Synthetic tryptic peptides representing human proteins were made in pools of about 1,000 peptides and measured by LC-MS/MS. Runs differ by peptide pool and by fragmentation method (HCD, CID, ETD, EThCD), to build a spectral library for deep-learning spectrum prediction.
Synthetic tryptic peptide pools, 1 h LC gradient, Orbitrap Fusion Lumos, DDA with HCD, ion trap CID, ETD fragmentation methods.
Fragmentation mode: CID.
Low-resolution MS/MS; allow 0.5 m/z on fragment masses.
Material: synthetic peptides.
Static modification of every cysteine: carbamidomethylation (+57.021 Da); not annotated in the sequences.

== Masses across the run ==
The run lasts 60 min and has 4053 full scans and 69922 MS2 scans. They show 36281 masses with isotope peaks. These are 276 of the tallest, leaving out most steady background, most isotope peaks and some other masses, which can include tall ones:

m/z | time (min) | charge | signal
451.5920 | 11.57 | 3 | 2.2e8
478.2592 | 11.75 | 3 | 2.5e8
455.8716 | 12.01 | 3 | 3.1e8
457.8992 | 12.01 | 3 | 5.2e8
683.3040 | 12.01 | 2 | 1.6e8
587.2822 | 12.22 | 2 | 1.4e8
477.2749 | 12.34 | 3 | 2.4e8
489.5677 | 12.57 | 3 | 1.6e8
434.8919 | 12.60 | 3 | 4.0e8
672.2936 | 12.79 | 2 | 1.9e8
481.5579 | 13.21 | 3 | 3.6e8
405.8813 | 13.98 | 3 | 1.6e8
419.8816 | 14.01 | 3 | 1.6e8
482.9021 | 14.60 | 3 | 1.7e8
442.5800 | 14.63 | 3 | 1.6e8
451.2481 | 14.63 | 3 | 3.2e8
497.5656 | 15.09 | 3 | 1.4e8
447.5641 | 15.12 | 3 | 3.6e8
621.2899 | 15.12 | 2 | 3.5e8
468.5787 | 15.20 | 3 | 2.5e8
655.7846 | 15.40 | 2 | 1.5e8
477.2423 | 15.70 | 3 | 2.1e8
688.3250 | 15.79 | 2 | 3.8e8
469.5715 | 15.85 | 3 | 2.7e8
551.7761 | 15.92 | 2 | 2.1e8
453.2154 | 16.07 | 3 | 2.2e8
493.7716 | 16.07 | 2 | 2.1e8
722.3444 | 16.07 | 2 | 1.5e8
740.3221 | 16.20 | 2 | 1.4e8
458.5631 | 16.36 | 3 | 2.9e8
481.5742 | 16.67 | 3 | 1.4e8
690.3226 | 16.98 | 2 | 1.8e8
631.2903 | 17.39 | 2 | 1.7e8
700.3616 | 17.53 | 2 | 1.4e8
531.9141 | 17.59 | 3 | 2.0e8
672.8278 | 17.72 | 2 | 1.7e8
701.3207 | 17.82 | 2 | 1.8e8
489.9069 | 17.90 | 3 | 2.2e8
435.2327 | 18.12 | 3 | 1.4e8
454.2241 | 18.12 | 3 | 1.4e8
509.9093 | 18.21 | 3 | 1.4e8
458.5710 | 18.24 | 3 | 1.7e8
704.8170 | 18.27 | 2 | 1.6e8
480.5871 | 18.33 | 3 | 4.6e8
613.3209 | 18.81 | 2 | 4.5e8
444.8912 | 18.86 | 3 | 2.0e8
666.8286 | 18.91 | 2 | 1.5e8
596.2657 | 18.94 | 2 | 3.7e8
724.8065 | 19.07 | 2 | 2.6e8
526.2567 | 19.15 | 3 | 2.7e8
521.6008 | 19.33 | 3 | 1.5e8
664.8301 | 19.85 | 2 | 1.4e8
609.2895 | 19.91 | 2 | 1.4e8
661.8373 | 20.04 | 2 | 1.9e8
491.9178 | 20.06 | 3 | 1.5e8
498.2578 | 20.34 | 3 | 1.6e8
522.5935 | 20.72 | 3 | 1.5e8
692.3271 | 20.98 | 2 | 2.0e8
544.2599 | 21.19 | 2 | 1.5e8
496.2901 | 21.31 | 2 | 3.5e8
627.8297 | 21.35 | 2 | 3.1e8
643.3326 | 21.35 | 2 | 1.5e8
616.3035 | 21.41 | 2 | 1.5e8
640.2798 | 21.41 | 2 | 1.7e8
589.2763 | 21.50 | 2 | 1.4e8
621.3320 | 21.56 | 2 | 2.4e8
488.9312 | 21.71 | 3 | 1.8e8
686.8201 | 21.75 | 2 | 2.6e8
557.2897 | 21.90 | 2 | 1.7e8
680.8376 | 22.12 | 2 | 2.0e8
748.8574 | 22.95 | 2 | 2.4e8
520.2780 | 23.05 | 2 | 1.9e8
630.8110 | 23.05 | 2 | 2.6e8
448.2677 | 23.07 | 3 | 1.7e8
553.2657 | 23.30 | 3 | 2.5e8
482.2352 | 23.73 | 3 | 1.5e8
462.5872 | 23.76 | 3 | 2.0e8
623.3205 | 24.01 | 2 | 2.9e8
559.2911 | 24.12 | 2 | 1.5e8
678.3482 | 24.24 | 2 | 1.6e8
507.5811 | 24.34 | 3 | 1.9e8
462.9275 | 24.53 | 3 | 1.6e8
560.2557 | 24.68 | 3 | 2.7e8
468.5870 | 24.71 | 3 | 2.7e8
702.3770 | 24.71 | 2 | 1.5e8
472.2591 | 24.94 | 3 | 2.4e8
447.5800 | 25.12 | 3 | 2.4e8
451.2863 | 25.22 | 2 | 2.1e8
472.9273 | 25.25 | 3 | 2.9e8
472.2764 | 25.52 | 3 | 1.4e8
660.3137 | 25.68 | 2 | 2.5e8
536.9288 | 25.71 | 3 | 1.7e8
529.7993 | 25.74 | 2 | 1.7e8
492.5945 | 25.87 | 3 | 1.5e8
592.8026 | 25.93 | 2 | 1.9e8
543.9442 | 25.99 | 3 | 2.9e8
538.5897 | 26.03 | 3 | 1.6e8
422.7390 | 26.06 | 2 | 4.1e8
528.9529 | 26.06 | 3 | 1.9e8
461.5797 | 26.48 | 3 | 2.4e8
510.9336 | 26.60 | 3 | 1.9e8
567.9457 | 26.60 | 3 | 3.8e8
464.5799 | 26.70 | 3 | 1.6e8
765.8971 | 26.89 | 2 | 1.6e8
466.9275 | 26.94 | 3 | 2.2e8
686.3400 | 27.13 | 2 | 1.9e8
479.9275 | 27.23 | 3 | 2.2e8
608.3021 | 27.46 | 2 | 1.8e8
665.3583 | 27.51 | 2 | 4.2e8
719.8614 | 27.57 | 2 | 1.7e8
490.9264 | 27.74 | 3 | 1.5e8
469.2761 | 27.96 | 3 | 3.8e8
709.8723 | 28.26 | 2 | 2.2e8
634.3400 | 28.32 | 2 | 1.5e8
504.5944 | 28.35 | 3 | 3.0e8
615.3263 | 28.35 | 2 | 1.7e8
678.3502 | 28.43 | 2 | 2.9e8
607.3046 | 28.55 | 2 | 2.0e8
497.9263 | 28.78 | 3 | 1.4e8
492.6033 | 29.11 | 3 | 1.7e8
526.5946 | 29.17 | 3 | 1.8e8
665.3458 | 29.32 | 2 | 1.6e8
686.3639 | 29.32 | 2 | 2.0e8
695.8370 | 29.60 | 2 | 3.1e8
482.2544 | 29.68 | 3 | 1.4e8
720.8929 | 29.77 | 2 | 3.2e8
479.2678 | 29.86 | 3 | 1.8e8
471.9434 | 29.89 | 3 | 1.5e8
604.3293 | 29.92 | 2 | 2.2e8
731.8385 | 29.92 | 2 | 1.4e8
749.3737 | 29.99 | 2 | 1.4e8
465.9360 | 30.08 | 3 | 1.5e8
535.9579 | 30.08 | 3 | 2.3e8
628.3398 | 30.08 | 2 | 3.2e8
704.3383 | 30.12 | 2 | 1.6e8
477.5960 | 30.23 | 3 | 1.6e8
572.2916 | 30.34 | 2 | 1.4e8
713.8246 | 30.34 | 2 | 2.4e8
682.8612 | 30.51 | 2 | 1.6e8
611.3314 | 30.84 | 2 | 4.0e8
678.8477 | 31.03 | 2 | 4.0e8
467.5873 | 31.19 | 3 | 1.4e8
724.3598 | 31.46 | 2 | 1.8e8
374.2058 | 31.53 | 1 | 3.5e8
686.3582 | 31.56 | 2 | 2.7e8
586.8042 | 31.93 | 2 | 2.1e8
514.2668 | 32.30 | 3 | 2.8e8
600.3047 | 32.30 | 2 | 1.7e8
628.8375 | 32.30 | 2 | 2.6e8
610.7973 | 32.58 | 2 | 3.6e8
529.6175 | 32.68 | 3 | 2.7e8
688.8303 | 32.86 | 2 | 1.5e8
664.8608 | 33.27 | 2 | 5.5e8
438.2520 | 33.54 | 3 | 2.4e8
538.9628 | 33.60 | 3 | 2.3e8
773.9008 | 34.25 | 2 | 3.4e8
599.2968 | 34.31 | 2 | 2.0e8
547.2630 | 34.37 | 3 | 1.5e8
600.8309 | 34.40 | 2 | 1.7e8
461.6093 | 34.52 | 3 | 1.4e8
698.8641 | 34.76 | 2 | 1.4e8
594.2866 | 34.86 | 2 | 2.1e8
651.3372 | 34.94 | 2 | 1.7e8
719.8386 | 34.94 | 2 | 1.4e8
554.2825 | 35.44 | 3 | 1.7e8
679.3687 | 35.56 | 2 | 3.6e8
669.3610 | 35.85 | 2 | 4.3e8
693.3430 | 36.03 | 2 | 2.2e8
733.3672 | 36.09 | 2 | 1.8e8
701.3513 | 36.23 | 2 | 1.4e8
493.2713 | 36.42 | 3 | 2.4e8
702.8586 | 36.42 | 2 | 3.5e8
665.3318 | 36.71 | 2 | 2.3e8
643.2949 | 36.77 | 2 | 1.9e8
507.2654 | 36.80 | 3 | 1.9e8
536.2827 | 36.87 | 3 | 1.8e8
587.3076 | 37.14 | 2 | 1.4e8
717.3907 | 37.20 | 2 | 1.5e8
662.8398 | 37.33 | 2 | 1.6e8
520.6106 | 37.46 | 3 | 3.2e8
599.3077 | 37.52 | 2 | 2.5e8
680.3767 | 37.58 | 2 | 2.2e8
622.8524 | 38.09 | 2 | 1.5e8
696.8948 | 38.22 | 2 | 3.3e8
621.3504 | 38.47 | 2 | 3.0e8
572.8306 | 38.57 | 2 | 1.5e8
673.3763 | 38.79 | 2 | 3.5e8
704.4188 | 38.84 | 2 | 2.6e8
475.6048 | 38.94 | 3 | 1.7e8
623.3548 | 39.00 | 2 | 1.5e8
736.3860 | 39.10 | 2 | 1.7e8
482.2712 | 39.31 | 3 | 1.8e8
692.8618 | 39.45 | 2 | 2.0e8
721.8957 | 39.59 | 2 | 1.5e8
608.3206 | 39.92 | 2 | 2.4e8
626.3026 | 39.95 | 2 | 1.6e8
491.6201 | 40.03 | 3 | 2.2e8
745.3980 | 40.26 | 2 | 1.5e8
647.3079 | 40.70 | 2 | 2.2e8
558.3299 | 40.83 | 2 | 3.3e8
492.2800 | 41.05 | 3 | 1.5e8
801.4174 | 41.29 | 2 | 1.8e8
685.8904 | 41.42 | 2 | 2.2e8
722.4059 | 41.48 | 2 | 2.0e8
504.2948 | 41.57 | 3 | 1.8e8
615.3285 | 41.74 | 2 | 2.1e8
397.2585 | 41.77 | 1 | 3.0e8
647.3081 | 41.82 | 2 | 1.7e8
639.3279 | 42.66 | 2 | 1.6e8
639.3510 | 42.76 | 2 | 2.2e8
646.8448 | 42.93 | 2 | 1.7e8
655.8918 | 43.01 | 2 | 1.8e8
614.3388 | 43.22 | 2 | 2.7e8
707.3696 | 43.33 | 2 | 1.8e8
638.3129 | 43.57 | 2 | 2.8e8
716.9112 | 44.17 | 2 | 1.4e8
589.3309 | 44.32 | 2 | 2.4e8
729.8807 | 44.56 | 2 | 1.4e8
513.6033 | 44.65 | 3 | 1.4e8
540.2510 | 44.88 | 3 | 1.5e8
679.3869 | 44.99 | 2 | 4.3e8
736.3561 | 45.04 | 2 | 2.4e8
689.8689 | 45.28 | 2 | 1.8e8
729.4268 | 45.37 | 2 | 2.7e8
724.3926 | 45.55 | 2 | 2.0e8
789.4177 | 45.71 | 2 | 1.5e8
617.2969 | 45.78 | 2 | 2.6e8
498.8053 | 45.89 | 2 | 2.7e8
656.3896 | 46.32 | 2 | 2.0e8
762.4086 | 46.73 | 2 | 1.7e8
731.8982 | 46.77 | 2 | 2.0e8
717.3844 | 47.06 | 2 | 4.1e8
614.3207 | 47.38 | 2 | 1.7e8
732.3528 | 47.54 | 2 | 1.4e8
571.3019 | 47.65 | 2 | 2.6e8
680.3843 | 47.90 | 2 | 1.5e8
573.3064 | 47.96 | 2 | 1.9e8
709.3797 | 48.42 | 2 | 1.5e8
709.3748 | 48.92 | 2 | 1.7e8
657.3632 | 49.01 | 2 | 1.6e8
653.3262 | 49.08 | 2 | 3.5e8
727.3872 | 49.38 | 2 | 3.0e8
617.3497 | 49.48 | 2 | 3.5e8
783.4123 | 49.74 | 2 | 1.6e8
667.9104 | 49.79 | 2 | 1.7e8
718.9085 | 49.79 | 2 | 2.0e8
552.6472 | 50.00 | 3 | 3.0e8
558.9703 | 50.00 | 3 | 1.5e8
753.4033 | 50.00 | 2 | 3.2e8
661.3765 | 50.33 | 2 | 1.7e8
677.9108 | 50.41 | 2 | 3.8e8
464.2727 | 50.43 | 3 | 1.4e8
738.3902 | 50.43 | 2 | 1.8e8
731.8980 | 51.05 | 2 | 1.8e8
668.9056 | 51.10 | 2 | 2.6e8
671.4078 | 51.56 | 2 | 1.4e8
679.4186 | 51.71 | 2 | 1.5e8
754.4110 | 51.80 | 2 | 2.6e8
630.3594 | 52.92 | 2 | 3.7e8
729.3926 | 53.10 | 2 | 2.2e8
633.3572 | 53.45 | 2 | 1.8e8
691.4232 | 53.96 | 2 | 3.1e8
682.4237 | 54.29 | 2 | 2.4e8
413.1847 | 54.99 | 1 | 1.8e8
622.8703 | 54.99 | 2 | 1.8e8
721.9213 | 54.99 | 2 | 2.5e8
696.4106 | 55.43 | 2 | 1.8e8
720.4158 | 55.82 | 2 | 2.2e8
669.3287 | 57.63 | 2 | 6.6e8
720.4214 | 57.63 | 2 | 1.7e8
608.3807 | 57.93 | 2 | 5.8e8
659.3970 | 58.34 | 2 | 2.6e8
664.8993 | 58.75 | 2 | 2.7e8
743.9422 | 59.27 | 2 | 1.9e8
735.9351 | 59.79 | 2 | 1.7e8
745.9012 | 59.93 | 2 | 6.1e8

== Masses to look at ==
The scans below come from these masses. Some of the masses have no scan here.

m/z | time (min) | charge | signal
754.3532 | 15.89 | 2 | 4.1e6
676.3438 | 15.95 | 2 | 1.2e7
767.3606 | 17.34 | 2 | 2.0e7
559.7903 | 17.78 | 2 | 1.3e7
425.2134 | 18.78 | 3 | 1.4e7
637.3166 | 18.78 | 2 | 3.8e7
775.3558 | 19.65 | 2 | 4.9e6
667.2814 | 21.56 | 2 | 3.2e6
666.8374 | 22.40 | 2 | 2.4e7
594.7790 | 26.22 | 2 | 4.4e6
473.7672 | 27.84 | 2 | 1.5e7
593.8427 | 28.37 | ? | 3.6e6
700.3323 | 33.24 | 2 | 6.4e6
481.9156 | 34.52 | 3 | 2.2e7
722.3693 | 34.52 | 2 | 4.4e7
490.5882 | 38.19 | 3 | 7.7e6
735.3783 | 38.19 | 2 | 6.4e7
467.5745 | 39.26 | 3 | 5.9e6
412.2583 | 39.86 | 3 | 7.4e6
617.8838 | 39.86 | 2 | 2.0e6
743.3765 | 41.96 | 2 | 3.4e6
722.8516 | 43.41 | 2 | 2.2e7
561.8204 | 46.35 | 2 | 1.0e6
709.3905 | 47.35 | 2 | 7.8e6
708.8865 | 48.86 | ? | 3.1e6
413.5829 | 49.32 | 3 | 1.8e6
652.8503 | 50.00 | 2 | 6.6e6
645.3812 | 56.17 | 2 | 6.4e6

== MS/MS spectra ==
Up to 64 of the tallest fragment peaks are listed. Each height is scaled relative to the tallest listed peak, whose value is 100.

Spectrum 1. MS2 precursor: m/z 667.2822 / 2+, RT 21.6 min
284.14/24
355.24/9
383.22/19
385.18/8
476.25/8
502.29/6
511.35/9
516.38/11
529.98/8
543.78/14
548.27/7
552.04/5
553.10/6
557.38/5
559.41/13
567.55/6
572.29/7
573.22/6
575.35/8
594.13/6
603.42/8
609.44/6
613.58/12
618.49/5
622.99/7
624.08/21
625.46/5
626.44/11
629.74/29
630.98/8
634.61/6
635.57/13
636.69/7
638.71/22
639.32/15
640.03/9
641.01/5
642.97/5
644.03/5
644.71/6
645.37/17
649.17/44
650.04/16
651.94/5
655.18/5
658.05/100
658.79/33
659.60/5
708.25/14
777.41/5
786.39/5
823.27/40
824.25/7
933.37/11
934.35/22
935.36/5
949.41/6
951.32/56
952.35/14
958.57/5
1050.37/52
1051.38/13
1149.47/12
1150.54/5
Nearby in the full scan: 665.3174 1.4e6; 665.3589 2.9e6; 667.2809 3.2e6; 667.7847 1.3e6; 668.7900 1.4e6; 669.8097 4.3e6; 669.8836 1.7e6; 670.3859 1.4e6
Fragment annotation: 385.18 -> y4, 548.27 -> y5, 708.25 -> y6, 823.27 -> y7, 951.32 -> y8, 476.25 -> y8^2, 1050.37 -> y9, 1149.47 -> y10, 575.35 -> y10^2, 624.08 -> y11^2, 284.14 -> b3, 383.22 -> b4, 511.35 -> b5, 626.44 -> b6, 786.39 -> b7, 949.41 -> b8, 543.78 -> b9^2, 629.74 -> b11^2, 933.37 -> y8-H2O, 934.35 -> y8-NH3, 355.24 -> a4, 658.05 -> p-H2O^2, 824.25 -> y7 isotope, 935.36 -> y8-NH3 isotope, 952.35 -> y8 isotope, 1051.38 -> y9 isotope, 1150.54 -> y10 isotope
Candidates:
#1 SPVVQDCYHGDG, probability 0.99

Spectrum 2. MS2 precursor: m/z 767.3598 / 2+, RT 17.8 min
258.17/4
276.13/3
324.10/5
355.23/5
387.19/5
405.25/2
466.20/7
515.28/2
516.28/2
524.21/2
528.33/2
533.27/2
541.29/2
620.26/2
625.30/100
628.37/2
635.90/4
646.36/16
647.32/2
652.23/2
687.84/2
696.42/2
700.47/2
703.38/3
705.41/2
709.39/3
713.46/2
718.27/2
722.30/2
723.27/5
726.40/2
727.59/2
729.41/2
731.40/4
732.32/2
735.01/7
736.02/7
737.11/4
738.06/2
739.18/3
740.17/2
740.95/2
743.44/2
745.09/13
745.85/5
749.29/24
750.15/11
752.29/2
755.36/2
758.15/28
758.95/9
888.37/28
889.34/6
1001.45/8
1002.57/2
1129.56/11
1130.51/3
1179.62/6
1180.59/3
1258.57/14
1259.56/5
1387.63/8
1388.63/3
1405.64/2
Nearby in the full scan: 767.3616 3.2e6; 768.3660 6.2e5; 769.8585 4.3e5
Fragment annotation: 276.13 -> y2, 405.25 -> y3, 533.27 -> y4, 646.36 -> y5, 1179.62 -> y10, 355.23 -> b3, 888.37 -> b8, 1001.45 -> b9, 1129.56 -> b10, 1258.57 -> b11, 1387.63 -> b12, 258.17 -> y2-H2O, 755.36 -> b7-H2O, 758.15 -> p-H2O^2, 647.32 -> y5 isotope, 889.34 -> b8 isotope, 1002.57 -> b9 isotope, 1130.51 -> b10 isotope, 1180.59 -> y10 isotope, 1259.56 -> b11 isotope, 1388.63 -> b12 isotope
Candidates:
#1 [+26.0157]-RGDTSTEDIQEEK, probability 0.85

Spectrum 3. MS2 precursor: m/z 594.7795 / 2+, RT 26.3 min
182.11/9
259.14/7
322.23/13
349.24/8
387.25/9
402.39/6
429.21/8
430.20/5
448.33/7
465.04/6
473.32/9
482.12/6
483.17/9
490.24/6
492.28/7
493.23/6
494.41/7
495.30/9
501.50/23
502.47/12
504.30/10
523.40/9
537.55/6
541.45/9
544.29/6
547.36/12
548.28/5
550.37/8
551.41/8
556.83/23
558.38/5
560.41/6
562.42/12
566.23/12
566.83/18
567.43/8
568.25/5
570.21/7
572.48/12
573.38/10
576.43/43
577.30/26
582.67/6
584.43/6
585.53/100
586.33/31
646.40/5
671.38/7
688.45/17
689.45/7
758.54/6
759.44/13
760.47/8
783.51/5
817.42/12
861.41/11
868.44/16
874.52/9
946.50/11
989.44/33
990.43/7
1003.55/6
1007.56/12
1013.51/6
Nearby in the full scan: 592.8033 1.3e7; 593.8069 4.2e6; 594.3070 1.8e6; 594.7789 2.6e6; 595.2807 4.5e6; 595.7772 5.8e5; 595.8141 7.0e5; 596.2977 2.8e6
Fragment annotation: 182.11 -> y1, 473.32 -> y3, 688.45 -> y5, 817.42 -> y6, 946.50 -> y7, 1007.56 -> b8, 504.30 -> b8^2, 584.43 -> y4-NH3, 671.38 -> y5-NH3, 570.21 -> b5-H2O, 861.41 -> b7-H2O, 989.44 -> b8-H2O, 560.41 -> a5, 585.53 -> p-H2O^2, 689.45 -> y5 isotope
Candidates:
#1 ELEESKYQY, probability 0.99

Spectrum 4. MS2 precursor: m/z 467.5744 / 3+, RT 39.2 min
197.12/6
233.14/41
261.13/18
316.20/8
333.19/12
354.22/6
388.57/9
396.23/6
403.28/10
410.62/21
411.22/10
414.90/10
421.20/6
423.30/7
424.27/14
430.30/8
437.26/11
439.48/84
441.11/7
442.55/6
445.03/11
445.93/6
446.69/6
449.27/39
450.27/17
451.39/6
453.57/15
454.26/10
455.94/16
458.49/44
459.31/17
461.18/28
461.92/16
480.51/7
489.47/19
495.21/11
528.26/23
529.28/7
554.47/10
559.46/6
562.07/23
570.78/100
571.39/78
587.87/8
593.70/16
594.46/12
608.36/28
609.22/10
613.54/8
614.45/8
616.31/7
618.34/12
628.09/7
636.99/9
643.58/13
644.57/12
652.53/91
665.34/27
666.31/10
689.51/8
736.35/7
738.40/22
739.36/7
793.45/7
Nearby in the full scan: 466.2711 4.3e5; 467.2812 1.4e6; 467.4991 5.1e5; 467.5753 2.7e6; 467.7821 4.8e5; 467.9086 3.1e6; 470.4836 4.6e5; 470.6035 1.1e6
Fragment annotation: 441.11 -> y3, 528.26 -> y4, 665.34 -> y5, 333.19 -> y5^2, 793.45 -> y6, 489.47 -> y8^2, 570.78 -> y9^2, 652.53 -> y10^2, 261.13 -> b2, 424.27 -> b3, 495.21 -> b4, 608.36 -> b5, 736.35 -> b6, 437.26 -> b7^2, 554.47 -> b9^2, 423.30 -> y3-H2O, 233.14 -> a2, 396.23 -> a3, 529.28 -> y4 isotope, 609.22 -> b5 isotope, 666.31 -> y5 isotope
Candidates:
#1 PYYALQHSFFK, probability 0.99

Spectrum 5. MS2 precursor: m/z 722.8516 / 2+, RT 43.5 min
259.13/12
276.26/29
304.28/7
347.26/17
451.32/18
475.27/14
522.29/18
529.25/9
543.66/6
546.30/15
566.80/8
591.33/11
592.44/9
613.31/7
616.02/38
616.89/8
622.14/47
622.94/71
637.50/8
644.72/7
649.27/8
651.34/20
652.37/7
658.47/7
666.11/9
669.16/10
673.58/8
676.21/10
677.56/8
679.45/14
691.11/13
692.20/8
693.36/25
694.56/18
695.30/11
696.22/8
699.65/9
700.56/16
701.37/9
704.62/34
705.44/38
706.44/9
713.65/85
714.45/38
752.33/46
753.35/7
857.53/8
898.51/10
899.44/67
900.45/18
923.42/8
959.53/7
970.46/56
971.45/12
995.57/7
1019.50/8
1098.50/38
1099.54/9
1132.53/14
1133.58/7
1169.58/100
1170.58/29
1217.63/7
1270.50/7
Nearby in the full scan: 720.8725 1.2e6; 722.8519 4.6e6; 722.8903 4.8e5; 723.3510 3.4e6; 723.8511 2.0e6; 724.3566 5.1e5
Fragment annotation: 304.28 -> y2, 451.32 -> y3, 522.29 -> y4, 651.34 -> y5, 752.33 -> y6, 899.44 -> y7, 970.46 -> y8, 1098.50 -> y9, 1169.58 -> y10, 649.27 -> y11^2, 276.26 -> b2, 347.26 -> b3, 475.27 -> b4, 546.30 -> b5, 693.36 -> b6, 923.42 -> b8, 1270.50 -> b11, 259.13 -> b2-NH3, 529.25 -> b5-NH3, 713.65 -> p-H2O^2, 652.37 -> y5 isotope, 753.35 -> y6 isotope, 900.45 -> y7 isotope, 971.45 -> y8 isotope, 1099.54 -> y9 isotope, 1170.58 -> y10 isotope
Candidates:
#1 FQAQAFTEAFER, probability 0.99

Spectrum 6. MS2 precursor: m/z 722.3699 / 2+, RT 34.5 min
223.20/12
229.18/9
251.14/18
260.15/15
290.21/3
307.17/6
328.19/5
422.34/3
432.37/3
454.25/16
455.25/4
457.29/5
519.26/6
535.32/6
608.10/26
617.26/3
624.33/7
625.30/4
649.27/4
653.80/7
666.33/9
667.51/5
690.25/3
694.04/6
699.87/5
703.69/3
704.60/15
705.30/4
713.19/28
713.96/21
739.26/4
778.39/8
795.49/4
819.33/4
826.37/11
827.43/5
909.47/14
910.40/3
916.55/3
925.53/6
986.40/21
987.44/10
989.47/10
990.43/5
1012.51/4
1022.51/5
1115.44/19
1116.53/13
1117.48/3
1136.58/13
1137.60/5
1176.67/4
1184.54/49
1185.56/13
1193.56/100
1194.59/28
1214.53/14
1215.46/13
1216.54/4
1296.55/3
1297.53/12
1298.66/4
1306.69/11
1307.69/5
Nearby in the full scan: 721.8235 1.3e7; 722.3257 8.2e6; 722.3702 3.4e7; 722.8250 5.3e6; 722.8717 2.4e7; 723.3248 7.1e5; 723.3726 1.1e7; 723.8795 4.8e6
Fragment annotation: 260.15 -> y2, 432.37 -> y4, 519.26 -> y5, 666.33 -> y6, 795.49 -> y7, 909.47 -> y8, 1022.51 -> y9, 1136.58 -> y10, 1193.56 -> y11, 1306.69 -> y12, 653.80 -> y12^2, 251.14 -> b2, 422.34 -> b4, 535.32 -> b5, 778.39 -> b7, 925.53 -> b8, 1012.51 -> b9, 1184.54 -> b11, 1297.53 -> b12, 290.21 -> b3-H2O, 223.20 -> a2, 713.19 -> p-H2O^2, 667.51 -> y6 isotope, 910.40 -> y8 isotope, 1137.60 -> y10 isotope, 1185.56 -> b11 isotope, 1194.59 -> y11 isotope, 1298.66 -> b12 isotope, 1307.69 -> y12 isotope
Candidates:
#1 HIGNLNEFSGDLK, probability 0.99

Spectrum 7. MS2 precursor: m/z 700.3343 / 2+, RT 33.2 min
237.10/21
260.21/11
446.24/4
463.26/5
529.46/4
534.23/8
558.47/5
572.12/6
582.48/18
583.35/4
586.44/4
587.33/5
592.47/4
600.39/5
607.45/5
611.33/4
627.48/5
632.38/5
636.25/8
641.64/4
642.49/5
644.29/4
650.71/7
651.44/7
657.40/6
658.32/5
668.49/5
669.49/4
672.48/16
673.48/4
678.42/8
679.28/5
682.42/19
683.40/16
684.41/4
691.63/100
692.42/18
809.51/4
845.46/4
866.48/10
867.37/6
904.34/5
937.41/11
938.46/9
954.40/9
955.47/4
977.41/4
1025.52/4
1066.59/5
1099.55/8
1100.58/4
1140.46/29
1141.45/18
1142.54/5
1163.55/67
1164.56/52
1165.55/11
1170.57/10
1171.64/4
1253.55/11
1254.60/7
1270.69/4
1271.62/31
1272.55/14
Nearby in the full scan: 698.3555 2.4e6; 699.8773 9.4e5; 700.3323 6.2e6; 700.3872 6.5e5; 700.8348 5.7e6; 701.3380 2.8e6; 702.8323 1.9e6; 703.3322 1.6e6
Fragment annotation: 260.21 -> y2, 446.24 -> y4, 809.51 -> y7, 866.48 -> y8, 937.41 -> y9, 1066.59 -> y10, 1163.55 -> y11, 582.48 -> y11^2, 237.10 -> b2, 463.26 -> b4, 534.23 -> b5, 678.42 -> b7, 954.40 -> b9, 1025.52 -> b10, 1140.46 -> b11, 1253.55 -> b12, 691.63 -> p-H2O^2, 867.37 -> y8 isotope, 955.47 -> b9 isotope, 1141.45 -> b11 isotope, 1164.56 -> y11 isotope, 1254.60 -> b12 isotope
Candidates:
#1 [+42.0106]-GHPEAGSFEADLK, probability 0.80

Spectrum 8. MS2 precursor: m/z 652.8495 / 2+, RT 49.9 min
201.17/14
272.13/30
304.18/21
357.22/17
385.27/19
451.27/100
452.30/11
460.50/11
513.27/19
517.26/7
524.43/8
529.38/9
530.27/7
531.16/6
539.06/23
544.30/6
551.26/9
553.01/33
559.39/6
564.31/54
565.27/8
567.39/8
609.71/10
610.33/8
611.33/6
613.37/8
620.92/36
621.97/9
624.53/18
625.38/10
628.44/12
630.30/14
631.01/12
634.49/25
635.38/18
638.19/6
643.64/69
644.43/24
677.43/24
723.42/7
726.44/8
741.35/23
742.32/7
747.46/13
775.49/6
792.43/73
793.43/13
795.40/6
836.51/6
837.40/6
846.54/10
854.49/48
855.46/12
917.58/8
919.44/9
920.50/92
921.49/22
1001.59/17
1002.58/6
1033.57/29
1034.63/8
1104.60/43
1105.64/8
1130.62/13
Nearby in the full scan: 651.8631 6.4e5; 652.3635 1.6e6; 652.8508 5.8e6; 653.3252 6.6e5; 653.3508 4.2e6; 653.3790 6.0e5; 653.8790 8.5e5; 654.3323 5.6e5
Fragment annotation: 304.18 -> y2, 451.27 -> y3, 564.31 -> y4, 677.43 -> y5, 792.43 -> y6, 920.50 -> y7, 1033.57 -> y8, 517.26 -> y8^2, 1104.60 -> y9, 553.01 -> y9^2, 201.17 -> b2, 272.13 -> b3, 385.27 -> b4, 513.27 -> b5, 628.44 -> b6, 741.35 -> b7, 854.49 -> b8, 1001.59 -> b9, 1130.62 -> b10, 775.49 -> y6-NH3, 610.33 -> b6-H2O, 723.42 -> b7-H2O, 836.51 -> b8-H2O, 837.40 -> b8-NH3, 357.22 -> a4, 643.64 -> p-H2O^2, 452.30 -> y3 isotope, 565.27 -> y4 isotope, 742.32 -> b7 isotope, 793.43 -> y6 isotope, 855.46 -> b8 isotope, 921.49 -> y7 isotope, 1002.58 -> b9 isotope, 1034.63 -> y8 isotope, 1105.64 -> y9 isotope
Candidates:
#1 AEALQDLLFER, probability 0.99

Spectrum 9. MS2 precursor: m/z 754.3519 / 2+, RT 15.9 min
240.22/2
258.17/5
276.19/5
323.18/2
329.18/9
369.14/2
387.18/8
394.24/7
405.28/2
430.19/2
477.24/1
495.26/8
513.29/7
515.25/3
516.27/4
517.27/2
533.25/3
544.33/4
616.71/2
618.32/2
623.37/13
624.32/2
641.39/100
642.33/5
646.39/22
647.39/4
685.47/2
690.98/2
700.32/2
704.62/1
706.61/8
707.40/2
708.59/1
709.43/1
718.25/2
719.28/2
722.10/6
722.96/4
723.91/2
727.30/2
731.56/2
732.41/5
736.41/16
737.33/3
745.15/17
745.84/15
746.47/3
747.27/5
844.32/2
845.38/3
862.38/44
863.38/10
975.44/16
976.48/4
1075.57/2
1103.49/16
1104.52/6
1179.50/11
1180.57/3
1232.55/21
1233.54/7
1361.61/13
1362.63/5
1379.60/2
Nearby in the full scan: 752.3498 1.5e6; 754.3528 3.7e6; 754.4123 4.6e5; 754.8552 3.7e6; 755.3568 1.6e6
Compared with scan 2, this peptide measures about 26.02 Da lighter. Recurring here: that scan's y2, y3, y4, y5 and y10. Moved by the same mass: scan 2's b3 to 329.18, b8 to 862.38, b9 to 975.44, b10 to 1103.49, b11 to 1232.55.
Fragment annotation: 276.19 -> y2, 405.28 -> y3, 533.25 -> y4, 646.39 -> y5, 1179.50 -> y10, 329.18 -> b3, 430.19 -> b4, 618.32 -> b6, 747.27 -> b7, 862.38 -> b8, 975.44 -> b9, 1103.49 -> b10, 1232.55 -> b11, 1361.61 -> b12, 258.17 -> y2-H2O, 387.18 -> y3-H2O, 515.25 -> y4-H2O, 516.27 -> y4-NH3, 844.32 -> b8-H2O, 845.38 -> b8-NH3, 745.15 -> p-H2O^2, 647.39 -> y5 isotope, 863.38 -> b8 isotope, 976.48 -> b9 isotope, 1104.52 -> b10 isotope, 1180.57 -> y10 isotope, 1233.54 -> b11 isotope, 1362.63 -> b12 isotope
Candidates:
#1 RGDTSTEDIQEEK, probability 0.99

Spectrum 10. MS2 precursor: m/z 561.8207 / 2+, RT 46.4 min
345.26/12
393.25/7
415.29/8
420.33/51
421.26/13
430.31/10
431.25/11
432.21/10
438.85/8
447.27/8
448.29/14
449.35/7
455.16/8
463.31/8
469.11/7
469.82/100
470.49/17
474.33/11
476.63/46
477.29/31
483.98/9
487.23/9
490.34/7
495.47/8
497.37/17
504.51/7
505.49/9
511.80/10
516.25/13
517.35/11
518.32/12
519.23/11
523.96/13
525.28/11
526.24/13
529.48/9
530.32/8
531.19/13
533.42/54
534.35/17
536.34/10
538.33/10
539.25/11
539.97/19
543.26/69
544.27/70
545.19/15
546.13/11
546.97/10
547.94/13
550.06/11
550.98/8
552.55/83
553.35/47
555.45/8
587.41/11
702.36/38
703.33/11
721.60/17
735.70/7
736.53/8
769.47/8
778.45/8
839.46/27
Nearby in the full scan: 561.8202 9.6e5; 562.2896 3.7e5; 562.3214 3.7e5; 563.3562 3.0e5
Fragment annotation: 345.26 -> y3, 474.33 -> y4, 587.41 -> y5, 702.36 -> y6, 839.46 -> y7, 420.33 -> y7^2, 476.63 -> y8^2, 533.42 -> y9^2, 536.34 -> b5, 778.45 -> b7, 518.32 -> b5-H2O, 393.25 -> a4, 552.55 -> p-H2O^2, 703.33 -> y6 isotope
Candidates:
#1 GILHDIEGIR, probability 0.99

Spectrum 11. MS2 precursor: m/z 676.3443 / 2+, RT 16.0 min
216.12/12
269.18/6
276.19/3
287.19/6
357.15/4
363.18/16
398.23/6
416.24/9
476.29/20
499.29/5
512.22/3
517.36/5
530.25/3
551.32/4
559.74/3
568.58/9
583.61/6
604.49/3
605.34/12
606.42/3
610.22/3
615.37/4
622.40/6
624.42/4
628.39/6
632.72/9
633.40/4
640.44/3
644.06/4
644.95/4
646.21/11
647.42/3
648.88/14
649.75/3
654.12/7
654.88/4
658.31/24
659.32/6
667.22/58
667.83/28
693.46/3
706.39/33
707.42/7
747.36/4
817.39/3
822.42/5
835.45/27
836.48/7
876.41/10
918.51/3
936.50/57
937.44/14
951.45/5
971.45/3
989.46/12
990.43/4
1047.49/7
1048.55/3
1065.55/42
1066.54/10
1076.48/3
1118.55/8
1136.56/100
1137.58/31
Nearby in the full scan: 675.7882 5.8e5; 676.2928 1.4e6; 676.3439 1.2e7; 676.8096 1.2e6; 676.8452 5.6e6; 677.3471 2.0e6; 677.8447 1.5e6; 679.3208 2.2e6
Fragment annotation: 276.19 -> y2, 363.18 -> y3, 476.29 -> y4, 605.34 -> y5, 706.39 -> y6, 835.45 -> y7, 936.50 -> y8, 1065.55 -> y9, 1136.56 -> y10, 632.72 -> y11^2, 216.12 -> b2, 287.19 -> b3, 416.24 -> b4, 517.36 -> b5, 646.21 -> b6, 747.36 -> b7, 876.41 -> b8, 989.46 -> b9, 1076.48 -> b10, 817.39 -> y7-H2O, 918.51 -> y8-H2O, 1047.49 -> y9-H2O, 1118.55 -> y10-H2O, 269.18 -> b3-H2O, 398.23 -> b4-H2O, 499.29 -> b5-H2O, 628.39 -> b6-H2O, 971.45 -> b9-H2O, 667.22 -> p-H2O^2, 606.42 -> y5 isotope, 707.42 -> y6 isotope, 836.48 -> y7 isotope, 937.44 -> y8 isotope, 990.43 -> b9 isotope, 1066.54 -> y9 isotope, 1137.58 -> y10 isotope
Candidates:
#1 SKAETETEISTR, probability 0.99

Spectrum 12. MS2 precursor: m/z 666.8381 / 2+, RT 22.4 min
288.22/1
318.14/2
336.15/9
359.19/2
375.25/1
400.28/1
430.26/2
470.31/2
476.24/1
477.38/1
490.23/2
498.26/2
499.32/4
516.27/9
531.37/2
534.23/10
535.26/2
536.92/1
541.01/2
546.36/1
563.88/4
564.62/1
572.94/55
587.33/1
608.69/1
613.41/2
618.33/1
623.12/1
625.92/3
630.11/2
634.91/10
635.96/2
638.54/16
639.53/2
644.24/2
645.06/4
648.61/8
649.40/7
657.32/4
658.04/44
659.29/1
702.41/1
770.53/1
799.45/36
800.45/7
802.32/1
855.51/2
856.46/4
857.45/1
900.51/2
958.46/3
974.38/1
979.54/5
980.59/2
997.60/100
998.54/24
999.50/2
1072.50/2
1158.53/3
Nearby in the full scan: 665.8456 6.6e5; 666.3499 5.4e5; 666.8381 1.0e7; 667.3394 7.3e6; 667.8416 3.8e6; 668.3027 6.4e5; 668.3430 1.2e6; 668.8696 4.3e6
Fragment annotation: 359.19 -> y3, 430.26 -> y4, 799.45 -> y8, 997.60 -> y10, 499.32 -> y10^2, 572.94 -> y11^2, 336.15 -> b3, 534.23 -> b5, 1158.53 -> b12, 979.54 -> y10-H2O, 490.23 -> y10-H2O^2, 563.88 -> y11-H2O^2, 516.27 -> b5-H2O, 658.04 -> p-H2O^2, 535.26 -> b5 isotope, 800.45 -> y8 isotope, 998.54 -> y10 isotope
Candidates:
#1 STM[+15.9949]PTPGNTAALR, probability 0.99

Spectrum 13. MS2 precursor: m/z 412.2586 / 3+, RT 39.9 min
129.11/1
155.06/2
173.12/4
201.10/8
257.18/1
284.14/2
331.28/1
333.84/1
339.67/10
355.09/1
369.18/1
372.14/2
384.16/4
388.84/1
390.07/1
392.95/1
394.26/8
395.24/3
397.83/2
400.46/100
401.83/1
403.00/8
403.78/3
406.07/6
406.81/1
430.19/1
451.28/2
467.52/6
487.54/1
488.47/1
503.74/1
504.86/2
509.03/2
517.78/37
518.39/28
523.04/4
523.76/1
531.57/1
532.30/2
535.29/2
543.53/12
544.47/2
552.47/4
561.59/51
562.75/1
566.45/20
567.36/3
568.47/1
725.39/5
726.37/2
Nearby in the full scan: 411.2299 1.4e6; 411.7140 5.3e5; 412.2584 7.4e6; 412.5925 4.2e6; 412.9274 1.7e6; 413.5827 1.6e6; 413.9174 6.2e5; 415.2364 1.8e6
Fragment annotation: 467.52 -> y8^2, 517.78 -> y9^2, 561.59 -> y10^2, 201.10 -> b2, 403.00 -> b7^2, 339.67 -> y9-H2O^3, 552.47 -> y10-H2O^2, 284.14 -> b3-H2O, 394.26 -> b7-H2O^2, 173.12 -> a2
Candidates:
#1 LSTLRFSVLAK, probability 0.99

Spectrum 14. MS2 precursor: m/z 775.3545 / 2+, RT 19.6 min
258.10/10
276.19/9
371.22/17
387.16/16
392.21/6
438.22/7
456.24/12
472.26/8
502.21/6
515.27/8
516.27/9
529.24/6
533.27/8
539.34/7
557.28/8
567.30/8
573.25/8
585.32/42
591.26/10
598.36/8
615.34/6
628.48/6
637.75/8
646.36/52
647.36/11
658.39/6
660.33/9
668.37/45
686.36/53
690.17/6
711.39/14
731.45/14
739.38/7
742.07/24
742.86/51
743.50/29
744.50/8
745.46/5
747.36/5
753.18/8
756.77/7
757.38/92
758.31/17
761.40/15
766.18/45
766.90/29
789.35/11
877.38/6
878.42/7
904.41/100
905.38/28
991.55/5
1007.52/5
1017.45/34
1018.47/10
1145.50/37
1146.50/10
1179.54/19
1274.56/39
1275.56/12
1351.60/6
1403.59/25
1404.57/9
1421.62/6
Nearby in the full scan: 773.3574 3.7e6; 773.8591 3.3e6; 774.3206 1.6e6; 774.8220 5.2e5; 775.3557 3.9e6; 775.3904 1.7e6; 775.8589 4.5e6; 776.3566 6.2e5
Compared with scan 9, the neutral mass is about 42.01 Da heavier. Recurring here: scan 9's y2, y4, y5 and y10. Shifted by that mass: scan 9's b3 to 371.22, b4 to 472.26, b6 to 660.33, b7 to 789.35, b8 to 904.41.
Fragment annotation: 276.19 -> y2, 533.27 -> y4, 646.36 -> y5, 761.40 -> y6, 991.55 -> y8, 1179.54 -> y10, 1351.60 -> y12, 371.22 -> b3, 472.26 -> b4, 660.33 -> b6, 789.35 -> b7, 904.41 -> b8, 1017.45 -> b9, 1145.50 -> b10, 573.25 -> b10^2, 1274.56 -> b11, 637.75 -> b11^2, 1403.59 -> b12, 258.10 -> y2-H2O, 387.16 -> y3-H2O, 515.27 -> y4-H2O, 516.27 -> y4-NH3, 628.48 -> y5-H2O, 766.18 -> p-H2O^2, 647.36 -> y5 isotope, 905.38 -> b8 isotope, 1018.47 -> b9 isotope, 1146.50 -> b10 isotope, 1275.56 -> b11 isotope, 1404.57 -> b12 isotope
Candidates:
#1 [+42.0106]-RGDTSTEDIQEEK, probability 0.85

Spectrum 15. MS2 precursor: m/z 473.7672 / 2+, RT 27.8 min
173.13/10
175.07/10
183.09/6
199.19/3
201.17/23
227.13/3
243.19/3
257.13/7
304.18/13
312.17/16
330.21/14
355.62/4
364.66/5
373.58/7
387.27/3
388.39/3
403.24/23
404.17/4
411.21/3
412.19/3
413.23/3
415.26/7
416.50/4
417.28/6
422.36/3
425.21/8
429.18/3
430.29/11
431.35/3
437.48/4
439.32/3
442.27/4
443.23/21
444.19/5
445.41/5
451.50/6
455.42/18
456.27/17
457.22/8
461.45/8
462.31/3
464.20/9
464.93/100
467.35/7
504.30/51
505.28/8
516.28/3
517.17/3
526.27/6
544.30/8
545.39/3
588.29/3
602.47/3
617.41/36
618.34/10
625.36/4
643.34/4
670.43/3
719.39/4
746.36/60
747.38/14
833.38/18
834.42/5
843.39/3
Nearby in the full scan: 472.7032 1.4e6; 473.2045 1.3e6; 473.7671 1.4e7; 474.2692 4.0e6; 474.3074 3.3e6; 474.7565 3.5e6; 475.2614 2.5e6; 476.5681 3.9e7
Fragment annotation: 175.07 -> y1, 304.18 -> y2, 403.24 -> y3, 504.30 -> y4, 617.41 -> y5, 746.36 -> y6, 833.38 -> y7, 417.28 -> y7^2, 201.17 -> b2, 330.21 -> b3, 443.23 -> b4, 544.30 -> b5, 643.34 -> b6, 183.09 -> b2-H2O, 312.17 -> b3-H2O, 425.21 -> b4-H2O, 526.27 -> b5-H2O, 625.36 -> b6-H2O, 173.13 -> a2, 415.26 -> a4, 516.28 -> a5, 464.93 -> p-H2O^2, 404.17 -> y3 isotope, 444.19 -> b4 isotope, 505.28 -> y4 isotope, 545.39 -> b5 isotope, 618.34 -> y5 isotope, 747.38 -> y6 isotope, 834.42 -> y7 isotope
Candidates:
#1 LSELTVER, probability 0.99

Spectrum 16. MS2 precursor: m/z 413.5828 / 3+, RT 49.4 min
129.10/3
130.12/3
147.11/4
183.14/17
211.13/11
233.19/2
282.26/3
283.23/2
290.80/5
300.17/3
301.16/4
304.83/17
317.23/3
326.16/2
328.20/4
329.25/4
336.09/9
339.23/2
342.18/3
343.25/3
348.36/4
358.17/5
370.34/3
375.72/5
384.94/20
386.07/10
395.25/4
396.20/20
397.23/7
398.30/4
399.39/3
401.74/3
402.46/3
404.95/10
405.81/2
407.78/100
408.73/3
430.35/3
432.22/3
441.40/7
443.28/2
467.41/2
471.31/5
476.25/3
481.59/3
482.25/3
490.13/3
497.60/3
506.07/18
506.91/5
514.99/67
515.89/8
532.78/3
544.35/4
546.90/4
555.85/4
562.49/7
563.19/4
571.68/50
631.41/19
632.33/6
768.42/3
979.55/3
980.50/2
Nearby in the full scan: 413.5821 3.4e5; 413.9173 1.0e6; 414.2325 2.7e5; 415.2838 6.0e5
Fragment annotation: 147.11 -> y1, 317.23 -> y3, 430.35 -> y4, 544.35 -> y5, 631.41 -> y6, 768.42 -> y7, 384.94 -> y7^2, 441.40 -> y8^2, 514.99 -> y9^2, 571.68 -> y10^2, 211.13 -> b2, 358.17 -> b3, 471.31 -> b4, 304.83 -> b5^2, 348.36 -> b6^2, 404.95 -> b7^2, 979.55 -> b9, 546.90 -> b10^2, 506.07 -> y9-H2O^2, 396.20 -> b7-H2O^2, 183.14 -> a2, 407.78 -> p-H2O^3, 632.33 -> y6 isotope, 980.50 -> b9 isotope
Candidates:
#1 PLFLHSNLGLK, probability 0.99

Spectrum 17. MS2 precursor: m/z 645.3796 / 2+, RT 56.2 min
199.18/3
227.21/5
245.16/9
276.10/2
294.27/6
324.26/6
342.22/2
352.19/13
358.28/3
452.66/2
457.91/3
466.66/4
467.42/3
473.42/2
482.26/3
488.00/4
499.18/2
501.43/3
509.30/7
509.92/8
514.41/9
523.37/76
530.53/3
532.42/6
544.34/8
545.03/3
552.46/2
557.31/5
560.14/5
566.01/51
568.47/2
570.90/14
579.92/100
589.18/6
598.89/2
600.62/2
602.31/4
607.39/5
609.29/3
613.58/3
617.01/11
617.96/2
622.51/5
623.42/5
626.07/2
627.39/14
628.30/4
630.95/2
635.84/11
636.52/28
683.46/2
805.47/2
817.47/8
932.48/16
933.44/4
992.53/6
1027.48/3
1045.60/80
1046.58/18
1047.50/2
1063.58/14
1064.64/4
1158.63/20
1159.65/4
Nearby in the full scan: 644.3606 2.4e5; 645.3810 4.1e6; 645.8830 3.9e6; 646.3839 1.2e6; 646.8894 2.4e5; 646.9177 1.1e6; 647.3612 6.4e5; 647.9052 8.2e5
Fragment annotation: 245.16 -> y2, 358.28 -> y3, 473.42 -> y4, 683.46 -> y6, 992.53 -> y9, 1063.58 -> y10, 532.42 -> y10^2, 607.39 -> b6, 817.47 -> b8, 932.48 -> b9, 1045.60 -> b10, 1158.63 -> b11, 1027.48 -> b10-H2O, 514.41 -> b10-H2O^2, 570.90 -> b11-H2O^2, 199.18 -> a2, 523.37 -> b10^2 or y10-H2O^2, 579.92 -> b11^2 or y11-H2O^2, 636.52 -> p-H2O^2, 933.44 -> b9 isotope, 1046.58 -> b10 isotope, 1064.64 -> y10 isotope, 1159.65 -> b11 isotope
Candidates:
#1 LLAGDHPIDLLL, probability 0.99

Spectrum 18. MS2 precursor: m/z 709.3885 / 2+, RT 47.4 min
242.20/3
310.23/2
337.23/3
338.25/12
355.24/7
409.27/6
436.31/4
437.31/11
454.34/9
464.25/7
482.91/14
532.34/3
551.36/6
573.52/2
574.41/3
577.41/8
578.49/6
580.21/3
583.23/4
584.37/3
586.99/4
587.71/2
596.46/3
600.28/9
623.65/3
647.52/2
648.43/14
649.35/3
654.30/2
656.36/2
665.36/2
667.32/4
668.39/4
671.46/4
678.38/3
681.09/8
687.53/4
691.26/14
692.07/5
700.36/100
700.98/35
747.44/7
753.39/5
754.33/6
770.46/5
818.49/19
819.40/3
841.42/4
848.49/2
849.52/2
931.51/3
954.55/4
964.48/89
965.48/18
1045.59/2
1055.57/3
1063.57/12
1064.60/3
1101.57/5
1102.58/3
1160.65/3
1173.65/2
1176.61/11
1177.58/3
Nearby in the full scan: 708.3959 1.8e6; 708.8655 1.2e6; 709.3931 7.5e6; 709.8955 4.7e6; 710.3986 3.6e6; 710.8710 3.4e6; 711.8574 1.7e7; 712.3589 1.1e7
Fragment annotation: 464.25 -> y4, 577.41 -> y5, 648.43 -> y6, 747.44 -> y7, 818.49 -> y8, 931.51 -> y9, 1045.59 -> y10, 1160.65 -> y11, 600.28 -> b5, 671.46 -> b6, 770.46 -> b7, 841.42 -> b8, 954.55 -> b9, 1055.57 -> b10, 355.24 -> b3-H2O, 583.23 -> b5-NH3, 654.30 -> b6-NH3, 753.39 -> b7-NH3, 700.36 -> p-H2O^2, 649.35 -> y6 isotope, 819.40 -> y8 isotope
Candidates:
#1 AWDNIAVALTTSR, probability 0.90

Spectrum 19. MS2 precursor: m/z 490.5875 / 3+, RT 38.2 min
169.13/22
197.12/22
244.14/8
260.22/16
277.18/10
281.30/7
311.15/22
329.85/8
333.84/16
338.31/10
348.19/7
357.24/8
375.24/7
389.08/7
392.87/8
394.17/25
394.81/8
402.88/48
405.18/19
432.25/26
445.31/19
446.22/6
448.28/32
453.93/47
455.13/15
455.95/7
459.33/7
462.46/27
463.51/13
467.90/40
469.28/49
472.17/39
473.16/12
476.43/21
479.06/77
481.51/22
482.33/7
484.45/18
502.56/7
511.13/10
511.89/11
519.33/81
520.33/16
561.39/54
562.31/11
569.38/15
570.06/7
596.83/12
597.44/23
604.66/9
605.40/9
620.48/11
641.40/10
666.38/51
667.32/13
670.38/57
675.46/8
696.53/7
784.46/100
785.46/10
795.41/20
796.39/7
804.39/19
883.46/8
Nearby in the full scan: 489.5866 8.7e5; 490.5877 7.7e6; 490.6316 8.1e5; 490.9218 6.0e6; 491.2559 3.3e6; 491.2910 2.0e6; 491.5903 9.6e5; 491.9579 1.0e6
Against scan 6, this peptide measures about 26.02 Da heavier. Shared peaks include that scan's y2, y4, y5, y6 and y7. Shifted by that mass: scan 6's b2 to 277.18, b4 to 448.28, b5 to 561.39, b7 to 804.39.
Fragment annotation: 260.22 -> y2, 375.24 -> y3, 432.25 -> y4, 519.33 -> y5, 666.38 -> y6, 333.84 -> y6^2, 795.41 -> y7, 511.89 -> y9^2, 277.18 -> b2, 448.28 -> b4, 561.39 -> b5, 281.30 -> b5^2, 675.46 -> b6, 338.31 -> b6^2, 804.39 -> b7, 402.88 -> b7^2, 476.43 -> b8^2, 357.24 -> y3-H2O, 520.33 -> y5 isotope, 562.31 -> b5 isotope, 667.32 -> y6 isotope, 796.39 -> y7 isotope
Candidates:
#1 [+26.0157]-HIGNLNEFSGDLK, probability 0.75

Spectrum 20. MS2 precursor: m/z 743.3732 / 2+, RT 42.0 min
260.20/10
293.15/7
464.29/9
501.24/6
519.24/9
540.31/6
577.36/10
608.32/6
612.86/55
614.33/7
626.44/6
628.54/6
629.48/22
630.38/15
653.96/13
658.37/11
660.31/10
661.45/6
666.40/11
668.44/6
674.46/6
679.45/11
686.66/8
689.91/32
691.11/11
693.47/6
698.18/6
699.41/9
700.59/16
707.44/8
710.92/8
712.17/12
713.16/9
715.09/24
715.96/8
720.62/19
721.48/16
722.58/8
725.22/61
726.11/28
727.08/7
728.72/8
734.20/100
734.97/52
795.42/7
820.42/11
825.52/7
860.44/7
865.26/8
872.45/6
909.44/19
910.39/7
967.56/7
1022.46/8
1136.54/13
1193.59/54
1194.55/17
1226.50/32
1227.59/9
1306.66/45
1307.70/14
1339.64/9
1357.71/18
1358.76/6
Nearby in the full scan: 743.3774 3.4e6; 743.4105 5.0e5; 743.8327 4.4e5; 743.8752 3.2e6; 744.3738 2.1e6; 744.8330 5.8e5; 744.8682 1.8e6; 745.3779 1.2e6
Relative to scan 6, the neutral mass is about 42.01 Da heavier. Recurring here: that scan's y6, y7, y8, y9, y10, y11, y12 and y12^2. Moved by the same mass: scan 6's b2 to 293.15, b4 to 464.29, b5 to 577.36, b7 to 820.42, b8 to 967.56.
Fragment annotation: 260.20 -> y2, 519.24 -> y5, 666.40 -> y6, 795.42 -> y7, 909.44 -> y8, 1022.46 -> y9, 1136.54 -> y10, 1193.59 -> y11, 1306.66 -> y12, 653.96 -> y12^2, 293.15 -> b2, 464.29 -> b4, 577.36 -> b5, 820.42 -> b7, 967.56 -> b8, 1226.50 -> b11, 1339.64 -> b12, 501.24 -> y5-H2O, 674.46 -> b6-NH3, 734.20 -> p-H2O^2, 910.39 -> y8 isotope, 1194.55 -> y11 isotope, 1227.59 -> b11 isotope, 1307.70 -> y12 isotope
Candidates:
#1 [+42.0106]-HIGNLNEFSGDLK, probability 0.85

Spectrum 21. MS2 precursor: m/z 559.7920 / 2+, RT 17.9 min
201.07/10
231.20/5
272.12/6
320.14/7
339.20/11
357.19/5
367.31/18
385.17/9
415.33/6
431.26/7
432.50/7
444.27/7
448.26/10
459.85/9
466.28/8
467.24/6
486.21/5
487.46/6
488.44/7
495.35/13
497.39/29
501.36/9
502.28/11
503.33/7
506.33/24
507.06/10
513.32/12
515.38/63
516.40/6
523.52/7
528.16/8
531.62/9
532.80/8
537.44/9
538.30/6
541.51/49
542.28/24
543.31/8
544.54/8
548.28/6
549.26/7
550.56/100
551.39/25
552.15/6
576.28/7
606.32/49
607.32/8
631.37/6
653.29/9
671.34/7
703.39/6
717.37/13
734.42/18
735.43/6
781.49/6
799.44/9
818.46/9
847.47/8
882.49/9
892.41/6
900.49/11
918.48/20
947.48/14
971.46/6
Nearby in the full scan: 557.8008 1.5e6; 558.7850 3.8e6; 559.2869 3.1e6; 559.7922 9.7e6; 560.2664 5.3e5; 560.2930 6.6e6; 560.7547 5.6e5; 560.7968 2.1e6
Fragment annotation: 320.14 -> y3, 448.26 -> y4, 549.26 -> y5, 606.32 -> y6, 734.42 -> y7, 847.47 -> y8, 918.48 -> y9, 459.85 -> y9^2, 201.07 -> b2, 272.12 -> b3, 385.17 -> b4, 513.32 -> b5, 671.34 -> b7, 799.44 -> b8, 900.49 -> b9, 515.38 -> b10^2, 431.26 -> y4-NH3, 717.37 -> y7-NH3, 971.46 -> y10-H2O, 653.29 -> b7-H2O, 781.49 -> b8-H2O, 882.49 -> b9-H2O, 357.19 -> a4, 495.35 -> y10^2 or b5-H2O, 550.56 -> p-H2O^2, 607.32 -> y6 isotope, 735.43 -> y7 isotope
Candidates:
#1 EAALQGTKTEA, probability 0.99

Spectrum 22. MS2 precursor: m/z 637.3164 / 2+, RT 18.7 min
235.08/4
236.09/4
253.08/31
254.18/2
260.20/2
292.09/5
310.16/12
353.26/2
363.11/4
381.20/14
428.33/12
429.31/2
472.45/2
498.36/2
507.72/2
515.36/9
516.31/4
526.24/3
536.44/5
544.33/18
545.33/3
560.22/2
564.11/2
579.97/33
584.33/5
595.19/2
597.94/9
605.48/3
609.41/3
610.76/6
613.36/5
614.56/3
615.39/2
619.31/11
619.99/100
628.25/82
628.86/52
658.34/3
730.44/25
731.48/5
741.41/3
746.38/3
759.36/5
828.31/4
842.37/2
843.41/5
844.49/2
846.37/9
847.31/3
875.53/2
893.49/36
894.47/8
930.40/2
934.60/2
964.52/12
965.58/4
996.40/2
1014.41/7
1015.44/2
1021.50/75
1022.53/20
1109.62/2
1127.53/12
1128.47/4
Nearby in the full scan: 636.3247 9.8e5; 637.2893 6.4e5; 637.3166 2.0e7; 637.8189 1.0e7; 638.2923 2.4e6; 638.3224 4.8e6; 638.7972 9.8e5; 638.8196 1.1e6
Fragment annotation: 260.20 -> y2, 428.33 -> y4, 515.36 -> y5, 730.44 -> y7, 893.49 -> y8, 964.52 -> y9, 1021.50 -> y10, 579.97 -> y11^2, 253.08 -> b2, 310.16 -> b3, 381.20 -> b4, 544.33 -> b5, 759.36 -> b7, 846.37 -> b8, 1014.41 -> b10, 1127.53 -> b11, 498.36 -> y5-NH3, 875.53 -> y8-H2O, 235.08 -> b2-H2O, 292.09 -> b3-H2O, 363.11 -> b4-H2O, 526.24 -> b5-H2O, 613.36 -> b6-H2O, 741.41 -> b7-H2O, 828.31 -> b8-H2O, 996.40 -> b10-H2O, 1109.62 -> b11-H2O, 353.26 -> a4, 628.25 -> p-H2O^2, 429.31 -> y4 isotope, 545.33 -> b5 isotope, 731.48 -> y7 isotope, 847.31 -> b8 isotope, 894.47 -> y8 isotope, 965.58 -> y9 isotope, 1015.44 -> b10 isotope, 1022.53 -> y10 isotope, 1128.47 -> b11 isotope
Candidates:
#1 DHGAYSQSPAIK, probability 0.99

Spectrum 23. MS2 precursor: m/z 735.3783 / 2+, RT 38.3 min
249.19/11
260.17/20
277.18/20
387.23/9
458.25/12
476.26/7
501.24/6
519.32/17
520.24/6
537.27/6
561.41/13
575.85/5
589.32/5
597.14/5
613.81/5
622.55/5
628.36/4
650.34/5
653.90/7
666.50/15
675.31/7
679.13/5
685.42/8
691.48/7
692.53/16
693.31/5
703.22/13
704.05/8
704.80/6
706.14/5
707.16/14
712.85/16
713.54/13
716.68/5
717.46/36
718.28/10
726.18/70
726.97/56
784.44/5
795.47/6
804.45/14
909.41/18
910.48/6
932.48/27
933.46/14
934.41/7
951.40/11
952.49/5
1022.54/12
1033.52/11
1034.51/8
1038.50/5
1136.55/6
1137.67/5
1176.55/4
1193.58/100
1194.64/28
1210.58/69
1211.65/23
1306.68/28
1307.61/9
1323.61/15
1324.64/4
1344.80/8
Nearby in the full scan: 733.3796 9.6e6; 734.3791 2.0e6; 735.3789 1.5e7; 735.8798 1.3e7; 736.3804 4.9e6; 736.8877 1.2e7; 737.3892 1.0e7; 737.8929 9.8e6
Against scan 6, the neutral mass is about 26.02 Da heavier. Recurring here: scan 6's y5, y6, y7, y8, y9, y10, y11 and y12. Moved by the same mass: scan 6's b2 to 277.18, b5 to 561.41, b7 to 804.45, b8 to 951.40, b9 to 1038.50.
Fragment annotation: 260.17 -> y2, 519.32 -> y5, 666.50 -> y6, 795.47 -> y7, 909.41 -> y8, 1022.54 -> y9, 1136.55 -> y10, 1193.58 -> y11, 1306.68 -> y12, 277.18 -> b2, 561.41 -> b5, 675.31 -> b6, 804.45 -> b7, 951.40 -> b8, 476.26 -> b8^2, 1038.50 -> b9, 1210.58 -> b11, 1323.61 -> b12, 501.24 -> y5-H2O, 1176.55 -> y11-NH3, 249.19 -> a2, 726.18 -> p-H2O^2, 520.24 -> y5 isotope, 910.48 -> y8 isotope, 952.49 -> b8 isotope, 1137.67 -> y10 isotope, 1194.64 -> y11 isotope, 1211.65 -> b11 isotope, 1307.61 -> y12 isotope, 1324.64 -> b12 isotope
Candidates:
#1 [+26.0157]-HIGNLNEFSGDLK, probability 0.85

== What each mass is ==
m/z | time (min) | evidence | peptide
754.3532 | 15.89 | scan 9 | RGDTSTEDIQEEK
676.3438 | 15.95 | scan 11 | SKAETETEISTR
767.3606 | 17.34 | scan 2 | [+26.0157]-RGDTSTEDIQEEK
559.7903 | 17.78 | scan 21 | EAALQGTKTEA
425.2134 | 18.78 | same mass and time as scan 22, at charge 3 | DHGAYSQSPAIK
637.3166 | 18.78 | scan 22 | DHGAYSQSPAIK
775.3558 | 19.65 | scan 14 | [+42.0106]-RGDTSTEDIQEEK
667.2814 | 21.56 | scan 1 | SPVVQDCYHGDG
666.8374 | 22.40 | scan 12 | STM[+15.9949]PTPGNTAALR
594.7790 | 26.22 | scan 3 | ELEESKYQY
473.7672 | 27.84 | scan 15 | LSELTVER
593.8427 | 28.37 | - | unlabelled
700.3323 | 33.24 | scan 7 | [+42.0106]-GHPEAGSFEADLK (uncertain)
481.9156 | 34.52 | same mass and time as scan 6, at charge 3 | HIGNLNEFSGDLK
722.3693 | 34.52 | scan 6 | HIGNLNEFSGDLK
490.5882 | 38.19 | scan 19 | [+26.0157]-HIGNLNEFSGDLK (uncertain)
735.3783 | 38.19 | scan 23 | [+26.0157]-HIGNLNEFSGDLK
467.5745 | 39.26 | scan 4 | PYYALQHSFFK
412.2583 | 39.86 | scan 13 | LSTLRFSVLAK
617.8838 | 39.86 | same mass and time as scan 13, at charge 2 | LSTLRFSVLAK
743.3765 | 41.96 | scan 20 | [+42.0106]-HIGNLNEFSGDLK
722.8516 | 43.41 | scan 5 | FQAQAFTEAFER
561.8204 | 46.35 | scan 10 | GILHDIEGIR
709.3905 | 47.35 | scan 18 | AWDNIAVALTTSR
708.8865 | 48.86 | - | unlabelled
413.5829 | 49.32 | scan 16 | PLFLHSNLGLK
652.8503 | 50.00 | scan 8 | AEALQDLLFER
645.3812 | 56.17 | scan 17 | LLAGDHPIDLLL